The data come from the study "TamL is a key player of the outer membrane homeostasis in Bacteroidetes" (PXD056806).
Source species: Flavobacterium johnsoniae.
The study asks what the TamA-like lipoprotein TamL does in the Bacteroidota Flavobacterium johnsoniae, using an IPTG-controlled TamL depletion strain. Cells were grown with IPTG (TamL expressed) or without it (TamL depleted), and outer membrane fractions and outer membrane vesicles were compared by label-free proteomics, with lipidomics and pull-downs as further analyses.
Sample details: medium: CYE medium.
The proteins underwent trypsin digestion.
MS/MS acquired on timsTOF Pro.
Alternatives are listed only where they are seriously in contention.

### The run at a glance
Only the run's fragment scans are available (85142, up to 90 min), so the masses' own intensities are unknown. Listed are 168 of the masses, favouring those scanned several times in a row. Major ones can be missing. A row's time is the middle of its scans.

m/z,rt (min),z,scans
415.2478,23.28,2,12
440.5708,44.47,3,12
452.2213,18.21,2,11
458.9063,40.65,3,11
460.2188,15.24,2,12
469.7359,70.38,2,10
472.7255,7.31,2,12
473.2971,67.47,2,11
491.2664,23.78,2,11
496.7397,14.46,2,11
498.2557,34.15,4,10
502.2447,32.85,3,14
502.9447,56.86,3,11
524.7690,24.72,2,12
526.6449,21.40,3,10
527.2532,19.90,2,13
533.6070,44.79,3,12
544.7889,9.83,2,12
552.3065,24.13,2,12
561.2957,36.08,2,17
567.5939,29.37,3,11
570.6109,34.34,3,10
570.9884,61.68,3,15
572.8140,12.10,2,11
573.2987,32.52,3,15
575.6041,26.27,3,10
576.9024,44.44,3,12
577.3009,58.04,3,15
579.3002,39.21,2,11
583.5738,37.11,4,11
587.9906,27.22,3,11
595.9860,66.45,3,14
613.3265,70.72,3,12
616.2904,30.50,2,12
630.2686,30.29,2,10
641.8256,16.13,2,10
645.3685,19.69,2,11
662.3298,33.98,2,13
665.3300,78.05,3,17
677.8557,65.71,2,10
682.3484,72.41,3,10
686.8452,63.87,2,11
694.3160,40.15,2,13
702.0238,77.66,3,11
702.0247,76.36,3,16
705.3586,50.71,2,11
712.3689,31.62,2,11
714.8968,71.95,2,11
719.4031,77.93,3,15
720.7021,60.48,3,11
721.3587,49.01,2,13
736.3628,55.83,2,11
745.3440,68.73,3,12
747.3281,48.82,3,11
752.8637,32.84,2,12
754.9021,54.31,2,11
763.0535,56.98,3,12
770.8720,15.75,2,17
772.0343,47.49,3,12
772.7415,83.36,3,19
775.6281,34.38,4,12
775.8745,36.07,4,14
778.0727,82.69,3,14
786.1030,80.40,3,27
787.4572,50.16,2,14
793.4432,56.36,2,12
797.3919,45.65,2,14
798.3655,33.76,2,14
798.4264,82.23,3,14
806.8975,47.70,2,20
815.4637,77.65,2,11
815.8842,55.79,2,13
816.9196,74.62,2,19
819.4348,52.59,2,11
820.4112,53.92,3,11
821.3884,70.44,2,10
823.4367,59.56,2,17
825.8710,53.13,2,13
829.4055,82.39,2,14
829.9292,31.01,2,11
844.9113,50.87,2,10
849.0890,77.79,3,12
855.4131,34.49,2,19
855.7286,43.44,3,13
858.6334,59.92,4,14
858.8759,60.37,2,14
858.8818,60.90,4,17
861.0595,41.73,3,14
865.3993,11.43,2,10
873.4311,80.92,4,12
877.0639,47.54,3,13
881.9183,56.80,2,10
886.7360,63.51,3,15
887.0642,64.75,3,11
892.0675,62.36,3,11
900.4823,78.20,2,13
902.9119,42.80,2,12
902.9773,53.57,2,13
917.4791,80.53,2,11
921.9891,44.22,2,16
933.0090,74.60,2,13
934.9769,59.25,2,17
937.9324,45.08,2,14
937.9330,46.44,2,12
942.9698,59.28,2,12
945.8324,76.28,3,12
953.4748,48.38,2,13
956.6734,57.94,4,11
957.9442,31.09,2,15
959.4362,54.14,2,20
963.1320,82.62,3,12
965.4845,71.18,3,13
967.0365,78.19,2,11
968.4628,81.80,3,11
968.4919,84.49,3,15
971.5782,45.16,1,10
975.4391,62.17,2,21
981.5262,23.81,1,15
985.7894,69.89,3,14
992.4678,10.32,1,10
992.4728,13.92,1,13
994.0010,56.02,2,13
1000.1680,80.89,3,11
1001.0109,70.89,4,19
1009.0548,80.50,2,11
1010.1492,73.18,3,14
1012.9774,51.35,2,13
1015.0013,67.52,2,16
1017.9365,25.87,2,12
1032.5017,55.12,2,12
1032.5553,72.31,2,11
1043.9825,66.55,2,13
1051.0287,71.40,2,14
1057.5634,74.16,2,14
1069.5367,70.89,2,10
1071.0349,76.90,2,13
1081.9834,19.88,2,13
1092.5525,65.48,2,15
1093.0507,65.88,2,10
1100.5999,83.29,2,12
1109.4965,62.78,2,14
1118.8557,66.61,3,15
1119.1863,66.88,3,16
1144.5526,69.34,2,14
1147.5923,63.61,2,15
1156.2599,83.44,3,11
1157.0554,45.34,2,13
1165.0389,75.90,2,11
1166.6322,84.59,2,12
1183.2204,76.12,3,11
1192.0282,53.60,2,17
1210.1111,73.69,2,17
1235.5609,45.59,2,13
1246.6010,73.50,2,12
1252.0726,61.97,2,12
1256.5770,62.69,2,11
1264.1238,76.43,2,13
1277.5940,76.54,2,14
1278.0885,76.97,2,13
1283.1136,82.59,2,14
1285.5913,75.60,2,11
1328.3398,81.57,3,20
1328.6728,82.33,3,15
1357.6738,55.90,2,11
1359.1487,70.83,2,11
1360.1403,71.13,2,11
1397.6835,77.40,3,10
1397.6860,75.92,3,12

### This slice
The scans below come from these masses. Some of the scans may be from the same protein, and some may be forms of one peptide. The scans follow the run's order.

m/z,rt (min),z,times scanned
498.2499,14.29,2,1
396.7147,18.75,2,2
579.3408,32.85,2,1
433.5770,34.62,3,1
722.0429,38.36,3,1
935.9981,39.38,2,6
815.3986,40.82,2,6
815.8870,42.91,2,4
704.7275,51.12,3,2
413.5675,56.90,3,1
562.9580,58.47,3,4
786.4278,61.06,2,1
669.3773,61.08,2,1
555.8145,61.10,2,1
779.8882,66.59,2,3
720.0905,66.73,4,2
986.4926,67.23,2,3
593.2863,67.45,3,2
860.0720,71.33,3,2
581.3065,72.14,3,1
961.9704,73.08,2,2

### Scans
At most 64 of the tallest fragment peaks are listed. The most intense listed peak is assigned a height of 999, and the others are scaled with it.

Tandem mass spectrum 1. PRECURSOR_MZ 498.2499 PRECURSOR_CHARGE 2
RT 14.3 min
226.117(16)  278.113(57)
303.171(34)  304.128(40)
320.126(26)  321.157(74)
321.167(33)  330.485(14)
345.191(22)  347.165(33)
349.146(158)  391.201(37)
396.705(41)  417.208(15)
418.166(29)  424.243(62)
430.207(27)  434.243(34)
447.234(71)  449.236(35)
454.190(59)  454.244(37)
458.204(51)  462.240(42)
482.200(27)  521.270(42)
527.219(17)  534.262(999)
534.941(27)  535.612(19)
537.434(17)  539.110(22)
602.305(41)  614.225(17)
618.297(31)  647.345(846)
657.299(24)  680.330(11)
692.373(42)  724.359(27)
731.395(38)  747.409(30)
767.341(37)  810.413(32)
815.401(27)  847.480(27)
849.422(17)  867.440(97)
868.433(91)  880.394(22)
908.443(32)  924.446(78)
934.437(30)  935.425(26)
Ions assigned: no ion series assigned
Possible sequences: none found

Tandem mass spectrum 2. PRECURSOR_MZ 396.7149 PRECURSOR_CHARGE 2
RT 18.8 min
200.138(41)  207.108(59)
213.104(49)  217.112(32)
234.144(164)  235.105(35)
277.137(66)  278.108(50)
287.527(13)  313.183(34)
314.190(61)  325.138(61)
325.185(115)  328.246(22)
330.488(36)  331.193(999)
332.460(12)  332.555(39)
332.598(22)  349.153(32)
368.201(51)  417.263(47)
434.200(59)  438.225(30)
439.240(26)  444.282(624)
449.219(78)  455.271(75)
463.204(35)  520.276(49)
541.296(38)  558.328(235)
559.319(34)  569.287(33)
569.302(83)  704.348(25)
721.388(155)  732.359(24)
Ions assigned:
234.144: y2 +SK
331.193: y3 +P
444.282: y4 +L
558.328: y5 +N
721.388: y6 +Y
235.105: b2 +AY
349.153: b3 +N
313.183: y3-H2O
541.296: y5-NH3
704.348: y6-NH3
325.185: internal-NLP
Possible sequences:
  AYNLPSK [99%]

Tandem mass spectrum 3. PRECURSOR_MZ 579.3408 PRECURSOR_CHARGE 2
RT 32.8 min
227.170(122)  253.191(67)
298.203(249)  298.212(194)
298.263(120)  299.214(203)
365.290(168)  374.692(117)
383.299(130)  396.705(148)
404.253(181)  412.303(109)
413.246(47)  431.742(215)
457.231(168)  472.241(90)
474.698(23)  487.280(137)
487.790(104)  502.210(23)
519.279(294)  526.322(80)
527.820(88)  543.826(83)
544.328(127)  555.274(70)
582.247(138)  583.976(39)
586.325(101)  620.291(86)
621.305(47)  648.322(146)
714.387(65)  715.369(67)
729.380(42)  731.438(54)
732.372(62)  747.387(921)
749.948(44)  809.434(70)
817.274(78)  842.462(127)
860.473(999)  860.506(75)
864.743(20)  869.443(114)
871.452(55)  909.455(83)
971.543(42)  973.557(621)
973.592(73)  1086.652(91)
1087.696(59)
Ions assigned:
404.253: y3 +KEK
519.279: y4 +D
648.322: y5 +E
747.387: y6 +V
860.473: y7 +I
973.557: y8 +I
487.280: y8++
1086.652: y9 +L
543.826: y9++
298.212: b3 +ALI
729.380: y6-H2O
842.462: y7-H2O
457.231: internal-IVED
472.241: internal-VEDK
Possible sequences:
  ALIIVEDKEK [99%]

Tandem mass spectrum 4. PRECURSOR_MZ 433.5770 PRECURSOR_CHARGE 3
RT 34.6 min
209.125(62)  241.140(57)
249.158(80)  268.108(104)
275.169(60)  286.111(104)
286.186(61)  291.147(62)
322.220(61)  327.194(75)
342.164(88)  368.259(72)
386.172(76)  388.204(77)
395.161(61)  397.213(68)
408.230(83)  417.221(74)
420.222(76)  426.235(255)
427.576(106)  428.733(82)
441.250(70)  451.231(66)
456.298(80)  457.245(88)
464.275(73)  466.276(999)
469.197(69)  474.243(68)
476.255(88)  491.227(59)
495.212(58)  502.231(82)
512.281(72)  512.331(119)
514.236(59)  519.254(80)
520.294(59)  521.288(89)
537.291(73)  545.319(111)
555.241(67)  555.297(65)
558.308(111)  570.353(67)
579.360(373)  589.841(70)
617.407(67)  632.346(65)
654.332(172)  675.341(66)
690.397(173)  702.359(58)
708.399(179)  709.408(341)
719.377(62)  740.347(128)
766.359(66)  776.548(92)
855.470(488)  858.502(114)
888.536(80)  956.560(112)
Ions assigned:
466.276: y3 +YKR
579.360: y4 +I
708.399: y5 +E
855.470: y6 +F
521.288: y8++ +SV
417.221: b7++
286.186: y2-NH3
690.397: y5-H2O
512.281: y8-H2O++
426.235: b4-H2O
Possible sequences:
  EKSVFEIYKR [99%]

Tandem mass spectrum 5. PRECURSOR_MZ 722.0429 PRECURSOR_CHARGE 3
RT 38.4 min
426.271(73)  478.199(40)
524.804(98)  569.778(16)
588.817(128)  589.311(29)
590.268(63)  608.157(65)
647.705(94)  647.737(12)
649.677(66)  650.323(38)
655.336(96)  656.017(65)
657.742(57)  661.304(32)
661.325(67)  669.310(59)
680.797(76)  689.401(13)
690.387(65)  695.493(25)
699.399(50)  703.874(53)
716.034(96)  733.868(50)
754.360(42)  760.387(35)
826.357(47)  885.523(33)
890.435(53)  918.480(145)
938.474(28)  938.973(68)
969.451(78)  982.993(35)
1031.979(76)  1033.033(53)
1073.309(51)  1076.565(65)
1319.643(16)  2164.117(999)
Ions assigned:
760.387: y7
918.480: y16++
655.336: y17+++ +Q
1033.033: y18++ +T
699.399: b6
588.817: b10++
938.474: b16++
716.034: precursor-H2O+++
2164.117: precursor
Possible sequences:
  VTQKELGKYEVEDQIDAAK [90%]

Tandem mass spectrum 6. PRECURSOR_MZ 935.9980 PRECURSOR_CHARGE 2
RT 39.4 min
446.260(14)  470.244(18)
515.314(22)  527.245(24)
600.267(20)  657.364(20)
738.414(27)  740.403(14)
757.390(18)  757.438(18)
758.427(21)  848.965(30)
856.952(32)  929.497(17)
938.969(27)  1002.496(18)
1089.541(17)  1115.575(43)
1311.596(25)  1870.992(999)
Ions assigned:
446.260: y4
1002.496: y9
1115.575: y10 +I
856.952: y15++
657.364: b6
738.414: b7-H2O
1870.992: precursor
Possible sequences:
  TGKEIQVIENNQALADK [90%]

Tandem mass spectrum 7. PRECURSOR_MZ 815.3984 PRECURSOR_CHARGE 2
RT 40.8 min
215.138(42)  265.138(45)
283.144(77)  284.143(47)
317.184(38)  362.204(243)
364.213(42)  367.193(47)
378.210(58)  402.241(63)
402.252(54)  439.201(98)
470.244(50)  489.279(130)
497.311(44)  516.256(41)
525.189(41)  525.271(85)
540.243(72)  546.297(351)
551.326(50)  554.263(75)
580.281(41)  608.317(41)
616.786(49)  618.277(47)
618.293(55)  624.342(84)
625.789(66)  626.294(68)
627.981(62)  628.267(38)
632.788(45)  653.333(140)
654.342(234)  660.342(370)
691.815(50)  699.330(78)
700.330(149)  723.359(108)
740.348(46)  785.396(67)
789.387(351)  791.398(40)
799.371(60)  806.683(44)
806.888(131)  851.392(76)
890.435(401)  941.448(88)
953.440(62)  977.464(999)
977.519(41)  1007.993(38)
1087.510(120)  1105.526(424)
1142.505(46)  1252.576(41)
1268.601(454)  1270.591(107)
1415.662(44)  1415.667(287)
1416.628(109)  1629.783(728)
Ions assigned:
402.241: y3 +INR
489.279: y4 +S
546.297: y5 +G
660.342: y6 +N
789.387: y7 +E
890.435: y8 +T
977.464: y9 +S
1105.526: y10 +Q
1268.601: y11 +Y
1415.662: y12 +F
215.138: b2 +TI
362.204: b3 +F
525.271: b4 +Y
653.333: b5 +Q
740.348: b6 +S
1087.510: y10-H2O
625.789: y11-H2O++
626.294: y11-NH3++
699.330: y12-H2O++
953.440: b8-NH3
806.888: precursor-NH3++
1629.783: precursor
439.201: internal-FYQ
Possible sequences:
  TIFYQSTENGSINR [99%]

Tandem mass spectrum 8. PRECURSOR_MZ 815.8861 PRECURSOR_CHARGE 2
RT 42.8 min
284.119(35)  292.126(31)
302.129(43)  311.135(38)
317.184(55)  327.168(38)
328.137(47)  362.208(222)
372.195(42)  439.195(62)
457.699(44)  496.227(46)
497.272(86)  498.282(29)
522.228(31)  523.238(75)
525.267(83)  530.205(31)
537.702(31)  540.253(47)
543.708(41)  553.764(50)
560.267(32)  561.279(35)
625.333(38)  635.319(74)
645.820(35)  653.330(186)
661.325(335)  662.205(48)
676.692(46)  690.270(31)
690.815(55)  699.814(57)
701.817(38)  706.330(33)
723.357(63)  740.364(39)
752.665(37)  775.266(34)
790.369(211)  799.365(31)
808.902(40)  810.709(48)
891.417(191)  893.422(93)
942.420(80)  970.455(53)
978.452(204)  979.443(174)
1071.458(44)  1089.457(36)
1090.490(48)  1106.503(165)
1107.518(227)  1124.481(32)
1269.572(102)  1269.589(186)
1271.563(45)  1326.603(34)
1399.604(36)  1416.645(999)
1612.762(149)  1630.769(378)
Compared with scan 7, this peptide measures about 0.98 Da heavier. Recurring here: that scan's b3, b4, b5 and b6. Shifted by that mass: that scan's y6 to 661.325, y7 to 790.369, y8 to 891.417, y9 to 978.452, y10 to 1106.503.
Ions assigned:
661.325: y6
790.369: y7 +E
891.417: y8 +T
978.452: y9 +S
1106.503: y10 +Q
553.764: y10++
1269.572: y11 +Y
1416.645: y12 +F
362.208: b3 +TIF
525.267: b4 +Y
653.330: b5 +Q
740.364: b6 +S
970.455: b8 +TE
1399.604: y12-NH3
699.814: y12-H2O++
635.319: b5-H2O
1124.481: b10-H2O
625.333: a5
1630.769: precursor
439.195: internal-FYQ
Possible sequences:
  TIFYQSTEN[+0.9840]GSINR [70%]
  TIFYQSTENGSIN[+0.9840]R [20%]
Same sequence; the site is what is uncertain.

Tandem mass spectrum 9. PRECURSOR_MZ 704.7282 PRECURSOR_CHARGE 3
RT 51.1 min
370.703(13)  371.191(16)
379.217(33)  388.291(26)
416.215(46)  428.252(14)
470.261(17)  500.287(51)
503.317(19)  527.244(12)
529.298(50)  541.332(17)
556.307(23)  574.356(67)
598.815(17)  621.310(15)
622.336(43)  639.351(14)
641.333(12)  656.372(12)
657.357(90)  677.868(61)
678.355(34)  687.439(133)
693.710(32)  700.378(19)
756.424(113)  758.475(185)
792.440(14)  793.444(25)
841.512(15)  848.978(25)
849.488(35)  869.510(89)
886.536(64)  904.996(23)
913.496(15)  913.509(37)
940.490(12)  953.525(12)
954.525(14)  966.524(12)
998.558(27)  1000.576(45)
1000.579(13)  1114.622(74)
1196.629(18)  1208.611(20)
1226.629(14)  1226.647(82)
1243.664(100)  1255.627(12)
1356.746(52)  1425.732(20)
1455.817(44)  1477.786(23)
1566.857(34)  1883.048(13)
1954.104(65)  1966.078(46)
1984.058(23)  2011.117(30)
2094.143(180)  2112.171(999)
Compared with scan 6, this peptide measures about 241.18 Da heavier. The peaks in common include that scan's b6. Moved by the same mass: scan 6's y4 to 687.439 (y6 here), y9 to 1243.664 (y11 here), y10 to 1356.746 (y12 here).
Ions assigned:
388.291: y3 +KLK
503.317: y4 +D
574.356: y5 +A
687.439: y6 +L
758.475: y7 +A
886.536: y8 +Q
1000.579: y9 +N
1114.622: y10 +N
1243.664: y11 +E
622.336: y11++
1356.746: y12 +I
1455.817: y13 +V
792.440: y14++ +Q
848.978: y15++ +I
913.509: y16++ +E
1954.104: y17 +K
2011.117: y18 +G
416.215: b4
529.298: b5 +I
657.357: b6 +Q
756.424: b7 +V
869.510: b8 +I
998.558: b9 +E
1226.629: b11 +NN
1425.732: b13 +QA
1566.857: y14-NH3
904.996: y16-NH3++
639.351: b6-H2O
841.512: a8
2112.171: precursor
371.191: internal-EIQ
428.252: internal-GKEI
470.261: internal-EIQV
Possible sequences:
  TGKEIQVIENNQALADKLK [99%]

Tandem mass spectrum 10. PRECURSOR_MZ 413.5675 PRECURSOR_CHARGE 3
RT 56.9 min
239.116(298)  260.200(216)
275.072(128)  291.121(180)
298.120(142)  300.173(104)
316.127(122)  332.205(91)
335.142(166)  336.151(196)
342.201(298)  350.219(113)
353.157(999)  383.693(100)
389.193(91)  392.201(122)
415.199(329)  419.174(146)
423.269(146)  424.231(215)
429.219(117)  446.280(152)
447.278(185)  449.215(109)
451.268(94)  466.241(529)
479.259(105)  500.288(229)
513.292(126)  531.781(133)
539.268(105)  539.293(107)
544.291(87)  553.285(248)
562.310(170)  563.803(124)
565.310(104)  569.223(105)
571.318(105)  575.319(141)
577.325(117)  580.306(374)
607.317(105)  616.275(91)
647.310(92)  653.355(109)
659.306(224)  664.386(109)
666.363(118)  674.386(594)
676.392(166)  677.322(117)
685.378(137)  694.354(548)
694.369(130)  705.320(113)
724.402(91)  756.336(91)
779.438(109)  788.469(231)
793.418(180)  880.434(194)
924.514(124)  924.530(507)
Ions assigned:
260.200: y2 +LK
446.280: y3 +W
575.319: y4 +E
674.386: y5 +V
924.530: y7 +HI
513.292: y8++ +T
565.310: b5
664.386: b6 +V
793.418: b7 +E
Possible sequences:
  VNTHIVEWLK [99%]

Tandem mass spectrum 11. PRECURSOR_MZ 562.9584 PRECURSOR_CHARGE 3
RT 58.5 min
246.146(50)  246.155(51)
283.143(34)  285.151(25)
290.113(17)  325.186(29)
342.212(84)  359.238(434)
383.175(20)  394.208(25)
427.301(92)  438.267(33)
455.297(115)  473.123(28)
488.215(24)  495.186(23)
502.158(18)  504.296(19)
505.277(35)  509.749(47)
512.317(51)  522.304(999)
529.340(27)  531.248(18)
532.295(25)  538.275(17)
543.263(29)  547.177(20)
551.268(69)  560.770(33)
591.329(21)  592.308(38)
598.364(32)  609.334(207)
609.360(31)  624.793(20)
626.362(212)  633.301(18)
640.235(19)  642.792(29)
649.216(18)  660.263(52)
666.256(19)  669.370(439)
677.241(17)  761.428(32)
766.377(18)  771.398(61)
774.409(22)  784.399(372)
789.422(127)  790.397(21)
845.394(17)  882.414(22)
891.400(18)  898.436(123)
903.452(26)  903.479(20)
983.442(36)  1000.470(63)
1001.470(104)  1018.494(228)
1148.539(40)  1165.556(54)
Ions assigned:
246.155: y2 +AR
359.238: y3 +I
522.304: y4 +Y
669.370: y5 +F
784.399: y6 +D
898.436: y7 +N
531.248: y8++ +Y
342.212: b3 +KVN
455.297: b4 +L
512.317: b5 +G
626.362: b6 +N
789.422: b7 +Y
903.479: b8 +N
1018.494: b9 +D
509.749: b9++
1165.556: b10 +F
505.277: y4-NH3
766.377: y6-H2O
325.186: b3-NH3
438.267: b4-NH3
609.334: b6-NH3
1000.470: b9-H2O
1001.470: b9-NH3
1148.539: b10-NH3
427.301: a4
598.364: a6
761.428: a7
Possible sequences:
  KVNLGNYNDFYIAR [99%]

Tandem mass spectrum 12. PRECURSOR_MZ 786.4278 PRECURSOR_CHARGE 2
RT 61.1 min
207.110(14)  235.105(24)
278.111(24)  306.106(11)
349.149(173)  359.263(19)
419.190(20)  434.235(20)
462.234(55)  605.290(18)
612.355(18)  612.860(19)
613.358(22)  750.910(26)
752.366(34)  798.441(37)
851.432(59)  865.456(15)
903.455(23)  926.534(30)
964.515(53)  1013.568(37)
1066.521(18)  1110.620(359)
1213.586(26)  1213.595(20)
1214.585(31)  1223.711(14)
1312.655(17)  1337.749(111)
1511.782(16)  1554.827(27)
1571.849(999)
Relative to scan 2, this peptide measures about 779.43 Da heavier. Recurring here: scan 2's b2 and b3. Moved by the same mass: scan 2's y2 to 1013.568 (y8 here), y3 to 1110.620 (y9 here), y4 to 1223.711 (y10 here), y5 to 1337.749 (y11 here).
Ions assigned:
359.263: y3 +VLK
798.441: y6 +EYF
926.534: y7 +K
1013.568: y8 +S
1110.620: y9 +P
1223.711: y10 +L
612.355: y10++
1337.749: y11 +N
750.910: y12++ +Y
235.105: b2 +AY
349.149: b3 +N
462.234: b4 +L
903.455: b8
1066.521: b9 +Y
1213.586: b10 +F
1312.655: b11 +V
207.110: a2
1571.849: precursor
605.290: internal-PSKEY
752.366: internal-PSKEYF
612.860: y10++ 13C
613.358: y10++ 13C2
1214.585: b10 13C
Possible sequences:
  AYNLPSKEYFVLK [99%]

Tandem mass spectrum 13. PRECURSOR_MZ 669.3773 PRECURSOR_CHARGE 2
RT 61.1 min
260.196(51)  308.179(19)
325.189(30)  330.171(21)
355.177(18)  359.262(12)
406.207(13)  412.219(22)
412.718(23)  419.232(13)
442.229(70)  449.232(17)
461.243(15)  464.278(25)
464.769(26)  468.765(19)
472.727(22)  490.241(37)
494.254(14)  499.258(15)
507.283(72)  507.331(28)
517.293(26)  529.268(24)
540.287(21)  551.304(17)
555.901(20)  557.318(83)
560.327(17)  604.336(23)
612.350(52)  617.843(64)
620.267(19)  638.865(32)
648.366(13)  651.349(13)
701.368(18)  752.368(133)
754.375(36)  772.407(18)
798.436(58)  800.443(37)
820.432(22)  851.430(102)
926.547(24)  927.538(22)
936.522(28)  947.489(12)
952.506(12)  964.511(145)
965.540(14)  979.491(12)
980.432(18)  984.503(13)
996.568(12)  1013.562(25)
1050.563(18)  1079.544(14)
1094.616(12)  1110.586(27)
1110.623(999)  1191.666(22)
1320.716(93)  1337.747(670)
Against scan 12, this peptide measures about 234.10 Da lighter. The peaks in common include that scan's y3, y6, y7, y8, y9 and y10++. Moved by the same mass: scan 12's b10 to 979.491 (b8 here).
Ions assigned:
260.196: y2 +LK
359.262: y3 +V
798.436: y6 +EYF
926.547: y7 +K
1013.562: y8 +S
507.283: y8++
1110.623: y9 +P
612.350: y10++ +L
325.189: b3 +NLP
412.219: b4 +S
979.491: b8
490.241: b8++
651.349: b6-H2O
1337.747: precursor
442.229: internal-PSKE
Possible sequences:
  NLPSKEYFVLK [99%]

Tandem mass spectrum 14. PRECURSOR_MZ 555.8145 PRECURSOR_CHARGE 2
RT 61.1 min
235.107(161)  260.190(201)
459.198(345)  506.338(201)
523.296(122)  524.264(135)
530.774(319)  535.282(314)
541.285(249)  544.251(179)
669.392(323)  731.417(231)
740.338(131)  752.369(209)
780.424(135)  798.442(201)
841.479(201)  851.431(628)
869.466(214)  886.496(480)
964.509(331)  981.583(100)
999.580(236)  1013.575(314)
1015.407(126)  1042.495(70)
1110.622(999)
Relative to scan 13, this peptide measures about 227.13 Da lighter. Shared peaks include scan 13's y6 and y8. Moved by the same mass: scan 13's b8 to 752.369 (b6 here).
Ions assigned:
506.338: y4
669.392: y5 +Y
798.442: y6 +E
1013.575: y8 +SK
752.369: b6
851.431: b7 +V
964.509: b8 +L
780.424: y6-H2O
1110.622: precursor
523.296: internal-YFVL
Possible sequences:
  PSKEYFVLK [99%]

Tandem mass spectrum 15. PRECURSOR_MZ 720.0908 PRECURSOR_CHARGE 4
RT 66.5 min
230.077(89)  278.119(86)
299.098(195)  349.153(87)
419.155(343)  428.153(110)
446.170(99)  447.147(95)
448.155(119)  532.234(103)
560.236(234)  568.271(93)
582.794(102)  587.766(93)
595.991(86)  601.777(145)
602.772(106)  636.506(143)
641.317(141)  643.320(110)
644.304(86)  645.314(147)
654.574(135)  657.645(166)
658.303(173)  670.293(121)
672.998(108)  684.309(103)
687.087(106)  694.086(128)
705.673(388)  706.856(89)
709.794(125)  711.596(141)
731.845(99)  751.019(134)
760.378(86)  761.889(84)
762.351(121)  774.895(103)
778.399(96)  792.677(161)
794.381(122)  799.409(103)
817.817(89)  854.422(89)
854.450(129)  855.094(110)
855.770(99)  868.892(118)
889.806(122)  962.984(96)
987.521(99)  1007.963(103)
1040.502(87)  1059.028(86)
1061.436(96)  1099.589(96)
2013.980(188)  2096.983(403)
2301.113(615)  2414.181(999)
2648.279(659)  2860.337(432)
Ions assigned:
1099.589: y9
2013.980: y17
705.673: y18+++ +T
2301.113: y19 +W
2414.181: y20 +I
854.422: y21+++ +F
2648.279: y22 +S
230.077: b2 +DN
2096.983: y18-H2O
299.098: b3-H2O
446.170: b4-H2O
447.147: b4-NH3
560.236: b5-NH3
349.153: internal-NSF
Possible sequences:
  DNSFIWTSEKDGFNHIYVYDKNGK [90%]

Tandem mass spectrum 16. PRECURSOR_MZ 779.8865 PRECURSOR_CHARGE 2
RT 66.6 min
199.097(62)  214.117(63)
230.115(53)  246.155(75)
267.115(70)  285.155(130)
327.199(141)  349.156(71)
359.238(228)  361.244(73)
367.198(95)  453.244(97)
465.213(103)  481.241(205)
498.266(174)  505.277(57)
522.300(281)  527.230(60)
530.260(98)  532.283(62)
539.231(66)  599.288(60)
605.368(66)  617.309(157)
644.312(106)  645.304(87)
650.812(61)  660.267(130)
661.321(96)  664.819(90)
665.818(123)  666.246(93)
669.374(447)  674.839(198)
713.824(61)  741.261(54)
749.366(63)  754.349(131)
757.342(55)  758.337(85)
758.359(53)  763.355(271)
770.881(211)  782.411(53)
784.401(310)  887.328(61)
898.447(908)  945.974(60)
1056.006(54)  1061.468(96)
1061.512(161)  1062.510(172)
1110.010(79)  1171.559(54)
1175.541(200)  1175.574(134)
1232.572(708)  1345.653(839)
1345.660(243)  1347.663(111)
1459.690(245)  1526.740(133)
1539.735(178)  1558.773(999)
Against scan 11, the neutral mass is about 128.09 Da lighter. Recurring here: that scan's y2, y3, y4, y5, y6 and y7. Moved by the same mass: that scan's b3 to 214.117 (b2 here), b4 to 327.199 (b3 here), b6 to 498.266 (b5 here), b7 to 661.321 (b6 here).
Ions assigned:
246.155: y2 +AR
359.238: y3 +I
522.300: y4 +Y
669.374: y5 +F
784.401: y6 +D
898.447: y7 +N
1061.512: y8 +Y
1175.541: y9 +N
1232.572: y10 +G
1345.653: y11 +L
1459.690: y12 +N
214.117: b2 +VN
327.199: b3 +L
498.266: b5 +GN
661.321: b6 +Y
505.277: y4-NH3
664.819: y11-NH3++
367.198: b4-NH3
481.241: b5-NH3
644.312: b6-NH3
758.337: b7-NH3
770.881: precursor-H2O++
285.155: internal-NLG
1062.510: y8 13C
Possible sequences:
  VNLGNYNDFYIAR [99%]

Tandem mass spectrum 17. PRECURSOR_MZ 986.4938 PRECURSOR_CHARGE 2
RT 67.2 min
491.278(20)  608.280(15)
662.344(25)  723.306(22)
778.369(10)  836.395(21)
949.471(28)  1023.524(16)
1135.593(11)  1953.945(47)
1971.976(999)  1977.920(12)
Ions assigned:
491.278: y5
662.344: y7 +GN
1023.524: y10 +FVD
608.280: b5
723.306: b6 +D
836.395: b7 +L
949.471: b8 +L
1971.976: precursor
Possible sequences:
  HQDNLDLLFVDGNTATAK [90%]

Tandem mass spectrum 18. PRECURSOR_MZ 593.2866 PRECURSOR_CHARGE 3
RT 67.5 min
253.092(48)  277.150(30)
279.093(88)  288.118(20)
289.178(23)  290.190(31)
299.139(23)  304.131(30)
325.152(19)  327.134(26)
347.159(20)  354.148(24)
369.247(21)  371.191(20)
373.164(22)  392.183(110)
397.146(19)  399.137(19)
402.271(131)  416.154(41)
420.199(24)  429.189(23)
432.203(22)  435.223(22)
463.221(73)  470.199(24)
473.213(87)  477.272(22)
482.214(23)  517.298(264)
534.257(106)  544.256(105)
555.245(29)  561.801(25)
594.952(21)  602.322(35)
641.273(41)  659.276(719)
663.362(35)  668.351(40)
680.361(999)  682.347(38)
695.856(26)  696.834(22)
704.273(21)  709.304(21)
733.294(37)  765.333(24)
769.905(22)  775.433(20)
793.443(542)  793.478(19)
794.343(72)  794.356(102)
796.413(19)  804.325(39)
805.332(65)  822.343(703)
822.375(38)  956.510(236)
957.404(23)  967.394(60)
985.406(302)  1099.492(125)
Ions assigned:
402.271: y4
517.298: y5 +D
680.361: y6 +Y
793.443: y7 +L
956.510: y8 +Y
473.213: b4
544.256: b5 +A
659.276: b6 +D
822.343: b7 +Y
985.406: b8 +Y
775.433: y7-H2O
641.273: b6-H2O
804.325: b7-H2O
967.394: b8-H2O
794.343: a7
957.404: a8
288.118: internal-TAD
299.139: internal-YY-CO
327.134: internal-YY
371.191: internal-DIAA
392.183: internal-LYD
463.221: internal-YDIA
555.245: internal-DYYL
Possible sequences:
  HSFTADYYLYDIAAK [99%]

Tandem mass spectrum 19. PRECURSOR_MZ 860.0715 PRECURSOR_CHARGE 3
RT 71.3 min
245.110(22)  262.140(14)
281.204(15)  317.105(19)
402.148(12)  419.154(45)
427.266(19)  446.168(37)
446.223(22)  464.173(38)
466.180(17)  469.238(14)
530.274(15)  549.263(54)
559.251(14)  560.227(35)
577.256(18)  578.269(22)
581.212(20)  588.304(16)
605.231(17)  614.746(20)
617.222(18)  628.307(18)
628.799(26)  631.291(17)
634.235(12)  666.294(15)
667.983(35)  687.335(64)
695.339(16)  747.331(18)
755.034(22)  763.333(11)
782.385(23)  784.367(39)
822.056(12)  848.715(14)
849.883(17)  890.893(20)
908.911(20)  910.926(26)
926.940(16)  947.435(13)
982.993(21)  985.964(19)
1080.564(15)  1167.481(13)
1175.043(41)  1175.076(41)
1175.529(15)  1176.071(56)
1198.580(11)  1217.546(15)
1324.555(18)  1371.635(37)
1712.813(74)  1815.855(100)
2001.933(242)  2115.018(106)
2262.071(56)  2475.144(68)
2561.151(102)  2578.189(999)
Ions assigned:
262.140: y2 +DK
687.335: y5 +YVY
469.238: y7++ +HI
1198.580: y9 +FN
628.307: y10++ +G
1815.855: y15
2001.933: y16 +W
2115.018: y17 +I
2262.071: y18 +F
1175.076: y19++ +S
317.105: b3 +DNS
464.173: b4 +F
577.256: b5 +I
763.333: b6 +W
245.110: y2-NH3
446.168: b4-H2O
559.251: b5-H2O
560.227: b5-NH3
549.263: a5
2578.189: precursor
446.223: internal-TSEK
Possible sequences:
  DNSFIWTSEKDGFNHIYVYDK [99%]

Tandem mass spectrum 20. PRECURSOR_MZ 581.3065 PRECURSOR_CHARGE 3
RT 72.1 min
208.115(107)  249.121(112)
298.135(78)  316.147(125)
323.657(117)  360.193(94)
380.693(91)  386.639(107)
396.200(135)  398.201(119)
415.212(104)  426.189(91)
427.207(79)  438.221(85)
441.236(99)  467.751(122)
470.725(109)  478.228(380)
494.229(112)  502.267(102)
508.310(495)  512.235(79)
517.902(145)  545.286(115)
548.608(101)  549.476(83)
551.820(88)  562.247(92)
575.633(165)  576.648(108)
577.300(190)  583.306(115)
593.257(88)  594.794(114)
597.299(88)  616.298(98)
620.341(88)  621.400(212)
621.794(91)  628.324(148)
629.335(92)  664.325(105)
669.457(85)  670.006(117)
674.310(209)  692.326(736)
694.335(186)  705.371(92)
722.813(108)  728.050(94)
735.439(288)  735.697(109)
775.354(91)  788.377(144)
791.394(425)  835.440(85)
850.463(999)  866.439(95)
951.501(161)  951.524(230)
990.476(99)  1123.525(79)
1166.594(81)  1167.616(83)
Ions assigned:
508.310: y4
621.400: y5 +L
735.439: y6 +N
850.463: y7 +D
951.524: y8 +T
583.306: y10++ +DV
478.228: b4
577.300: b5 +V
692.326: b6 +D
791.394: b7 +V
396.200: b7++
467.751: y8-NH3++
705.371: y12-H2O++
298.135: b3-NH3
674.310: b6-H2O
664.325: a6
575.633: precursor-NH3+++
Possible sequences:
  DKAYVDVTDNLTFLK [99%]

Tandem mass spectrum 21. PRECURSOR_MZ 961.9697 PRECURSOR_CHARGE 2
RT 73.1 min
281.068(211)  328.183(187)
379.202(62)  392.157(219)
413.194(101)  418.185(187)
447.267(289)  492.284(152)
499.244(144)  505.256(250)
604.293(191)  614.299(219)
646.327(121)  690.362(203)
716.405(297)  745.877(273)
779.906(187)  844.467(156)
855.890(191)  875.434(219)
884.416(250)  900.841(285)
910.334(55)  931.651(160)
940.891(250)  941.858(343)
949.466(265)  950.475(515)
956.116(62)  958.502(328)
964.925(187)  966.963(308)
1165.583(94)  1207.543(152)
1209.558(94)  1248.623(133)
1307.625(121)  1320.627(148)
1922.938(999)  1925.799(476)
Ions assigned:
604.293: y6
949.466: y9 +PTF
1207.543: y11 +Q[+0.9840]E
1320.627: y12 +I
855.890: y15++ +DFQ
328.183: b3 +LVD
716.405: b6 +FQI
499.244: y5-H2O
1922.938: precursor
Possible sequences:
  LVDFQIQ[+0.9840]EPTFSPDGTK [80%]

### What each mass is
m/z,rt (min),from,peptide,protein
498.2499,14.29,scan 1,unlabelled,-
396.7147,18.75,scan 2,AYNLPSK,"Peptidase family S9B, dipeptidylpeptidase IV domain protein (A5FK22)"
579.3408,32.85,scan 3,ALIIVEDKEK,DEAD/DEAH box helicase (A0A1M5JNT8)
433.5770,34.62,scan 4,EKSVFEIYKR,NH(3)-dependent NAD(+) synthetase (A0A1M5FUR6)
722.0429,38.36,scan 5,VTQKELGKYEVEDQIDAAK,"Peptidase family S9B, dipeptidylpeptidase IV domain protein (A5FK22)"
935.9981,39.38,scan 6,TGKEIQVIENNQALADK,"Peptidase family S9B, dipeptidylpeptidase IV domain protein (A5FK22)"
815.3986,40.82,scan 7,TIFYQSTENGSINR,"Peptidase family S9B, dipeptidylpeptidase IV domain protein (A5FK22)"
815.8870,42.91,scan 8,TIFYQSTEN[+0.9840]GSINR (site uncertain),"Peptidase family S9B, dipeptidylpeptidase IV domain protein (A5FK22)"
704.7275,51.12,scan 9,TGKEIQVIENNQALADKLK,"Peptidase family S9B, dipeptidylpeptidase IV domain protein (A5FK22)"
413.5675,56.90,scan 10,VNTHIVEWLK,NH(3)-dependent NAD(+) synthetase (A0A1M5FUR6)
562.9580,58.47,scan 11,KVNLGNYNDFYIAR,"Peptidase family S9B, dipeptidylpeptidase IV domain protein (A5FK22)"
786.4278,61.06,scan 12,AYNLPSKEYFVLK,"Peptidase family S9B, dipeptidylpeptidase IV domain protein (A5FK22)"
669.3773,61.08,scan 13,NLPSKEYFVLK,"Peptidase family S9B, dipeptidylpeptidase IV domain protein (A5FK22)"
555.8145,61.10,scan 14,PSKEYFVLK,"Peptidase family S9B, dipeptidylpeptidase IV domain protein (A5FK22)"
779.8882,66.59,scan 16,VNLGNYNDFYIAR,"Peptidase family S9B, dipeptidylpeptidase IV domain protein (A5FK22)"
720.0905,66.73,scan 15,DNSFIWTSEKDGFNHIYVYDKNGK,"Peptidase family S9B, dipeptidylpeptidase IV domain protein (A5FK22)"
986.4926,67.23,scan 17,HQDNLDLLFVDGNTATAK,"Peptidase family S9B, dipeptidylpeptidase IV domain protein (A5FK22)"
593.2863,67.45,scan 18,HSFTADYYLYDIAAK,"Peptidase family S9B, dipeptidylpeptidase IV domain protein (A5FK22)"
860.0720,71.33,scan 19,DNSFIWTSEKDGFNHIYVYDK,"Peptidase family S9B, dipeptidylpeptidase IV domain protein (A5FK22)"
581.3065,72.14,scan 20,DKAYVDVTDNLTFLK,"Peptidase family S9B, dipeptidylpeptidase IV domain protein (A5FK22)"
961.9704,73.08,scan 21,LVDFQIQ[+0.9840]EPTFSPDGTK (uncertain),"Peptidase family S9B, dipeptidylpeptidase IV domain protein (A5FK22), if the peptide is right"

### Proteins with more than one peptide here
- Scans 2, 5, 6, 7, 8, 9, 11, 12, 13, 14, 15, 16, 17, 18, 19 and 20: 15 peptides of Peptidase family S9B, dipeptidylpeptidase IV domain protein (Fjoh_1419, A5FK22). These scans cover residues 115-129, 264-277, 295-312, 319-357, 381-394, 447-478 and 556-574 of its 723 residues. Scan 21 may belong here too.
- Scans 4 and 10: 2 peptides of NH(3)-dependent NAD(+) synthetase (SAMN05444388_101113, A0A1M5FUR6). These scans cover residues 12-21 and 237-246 of its 268 residues.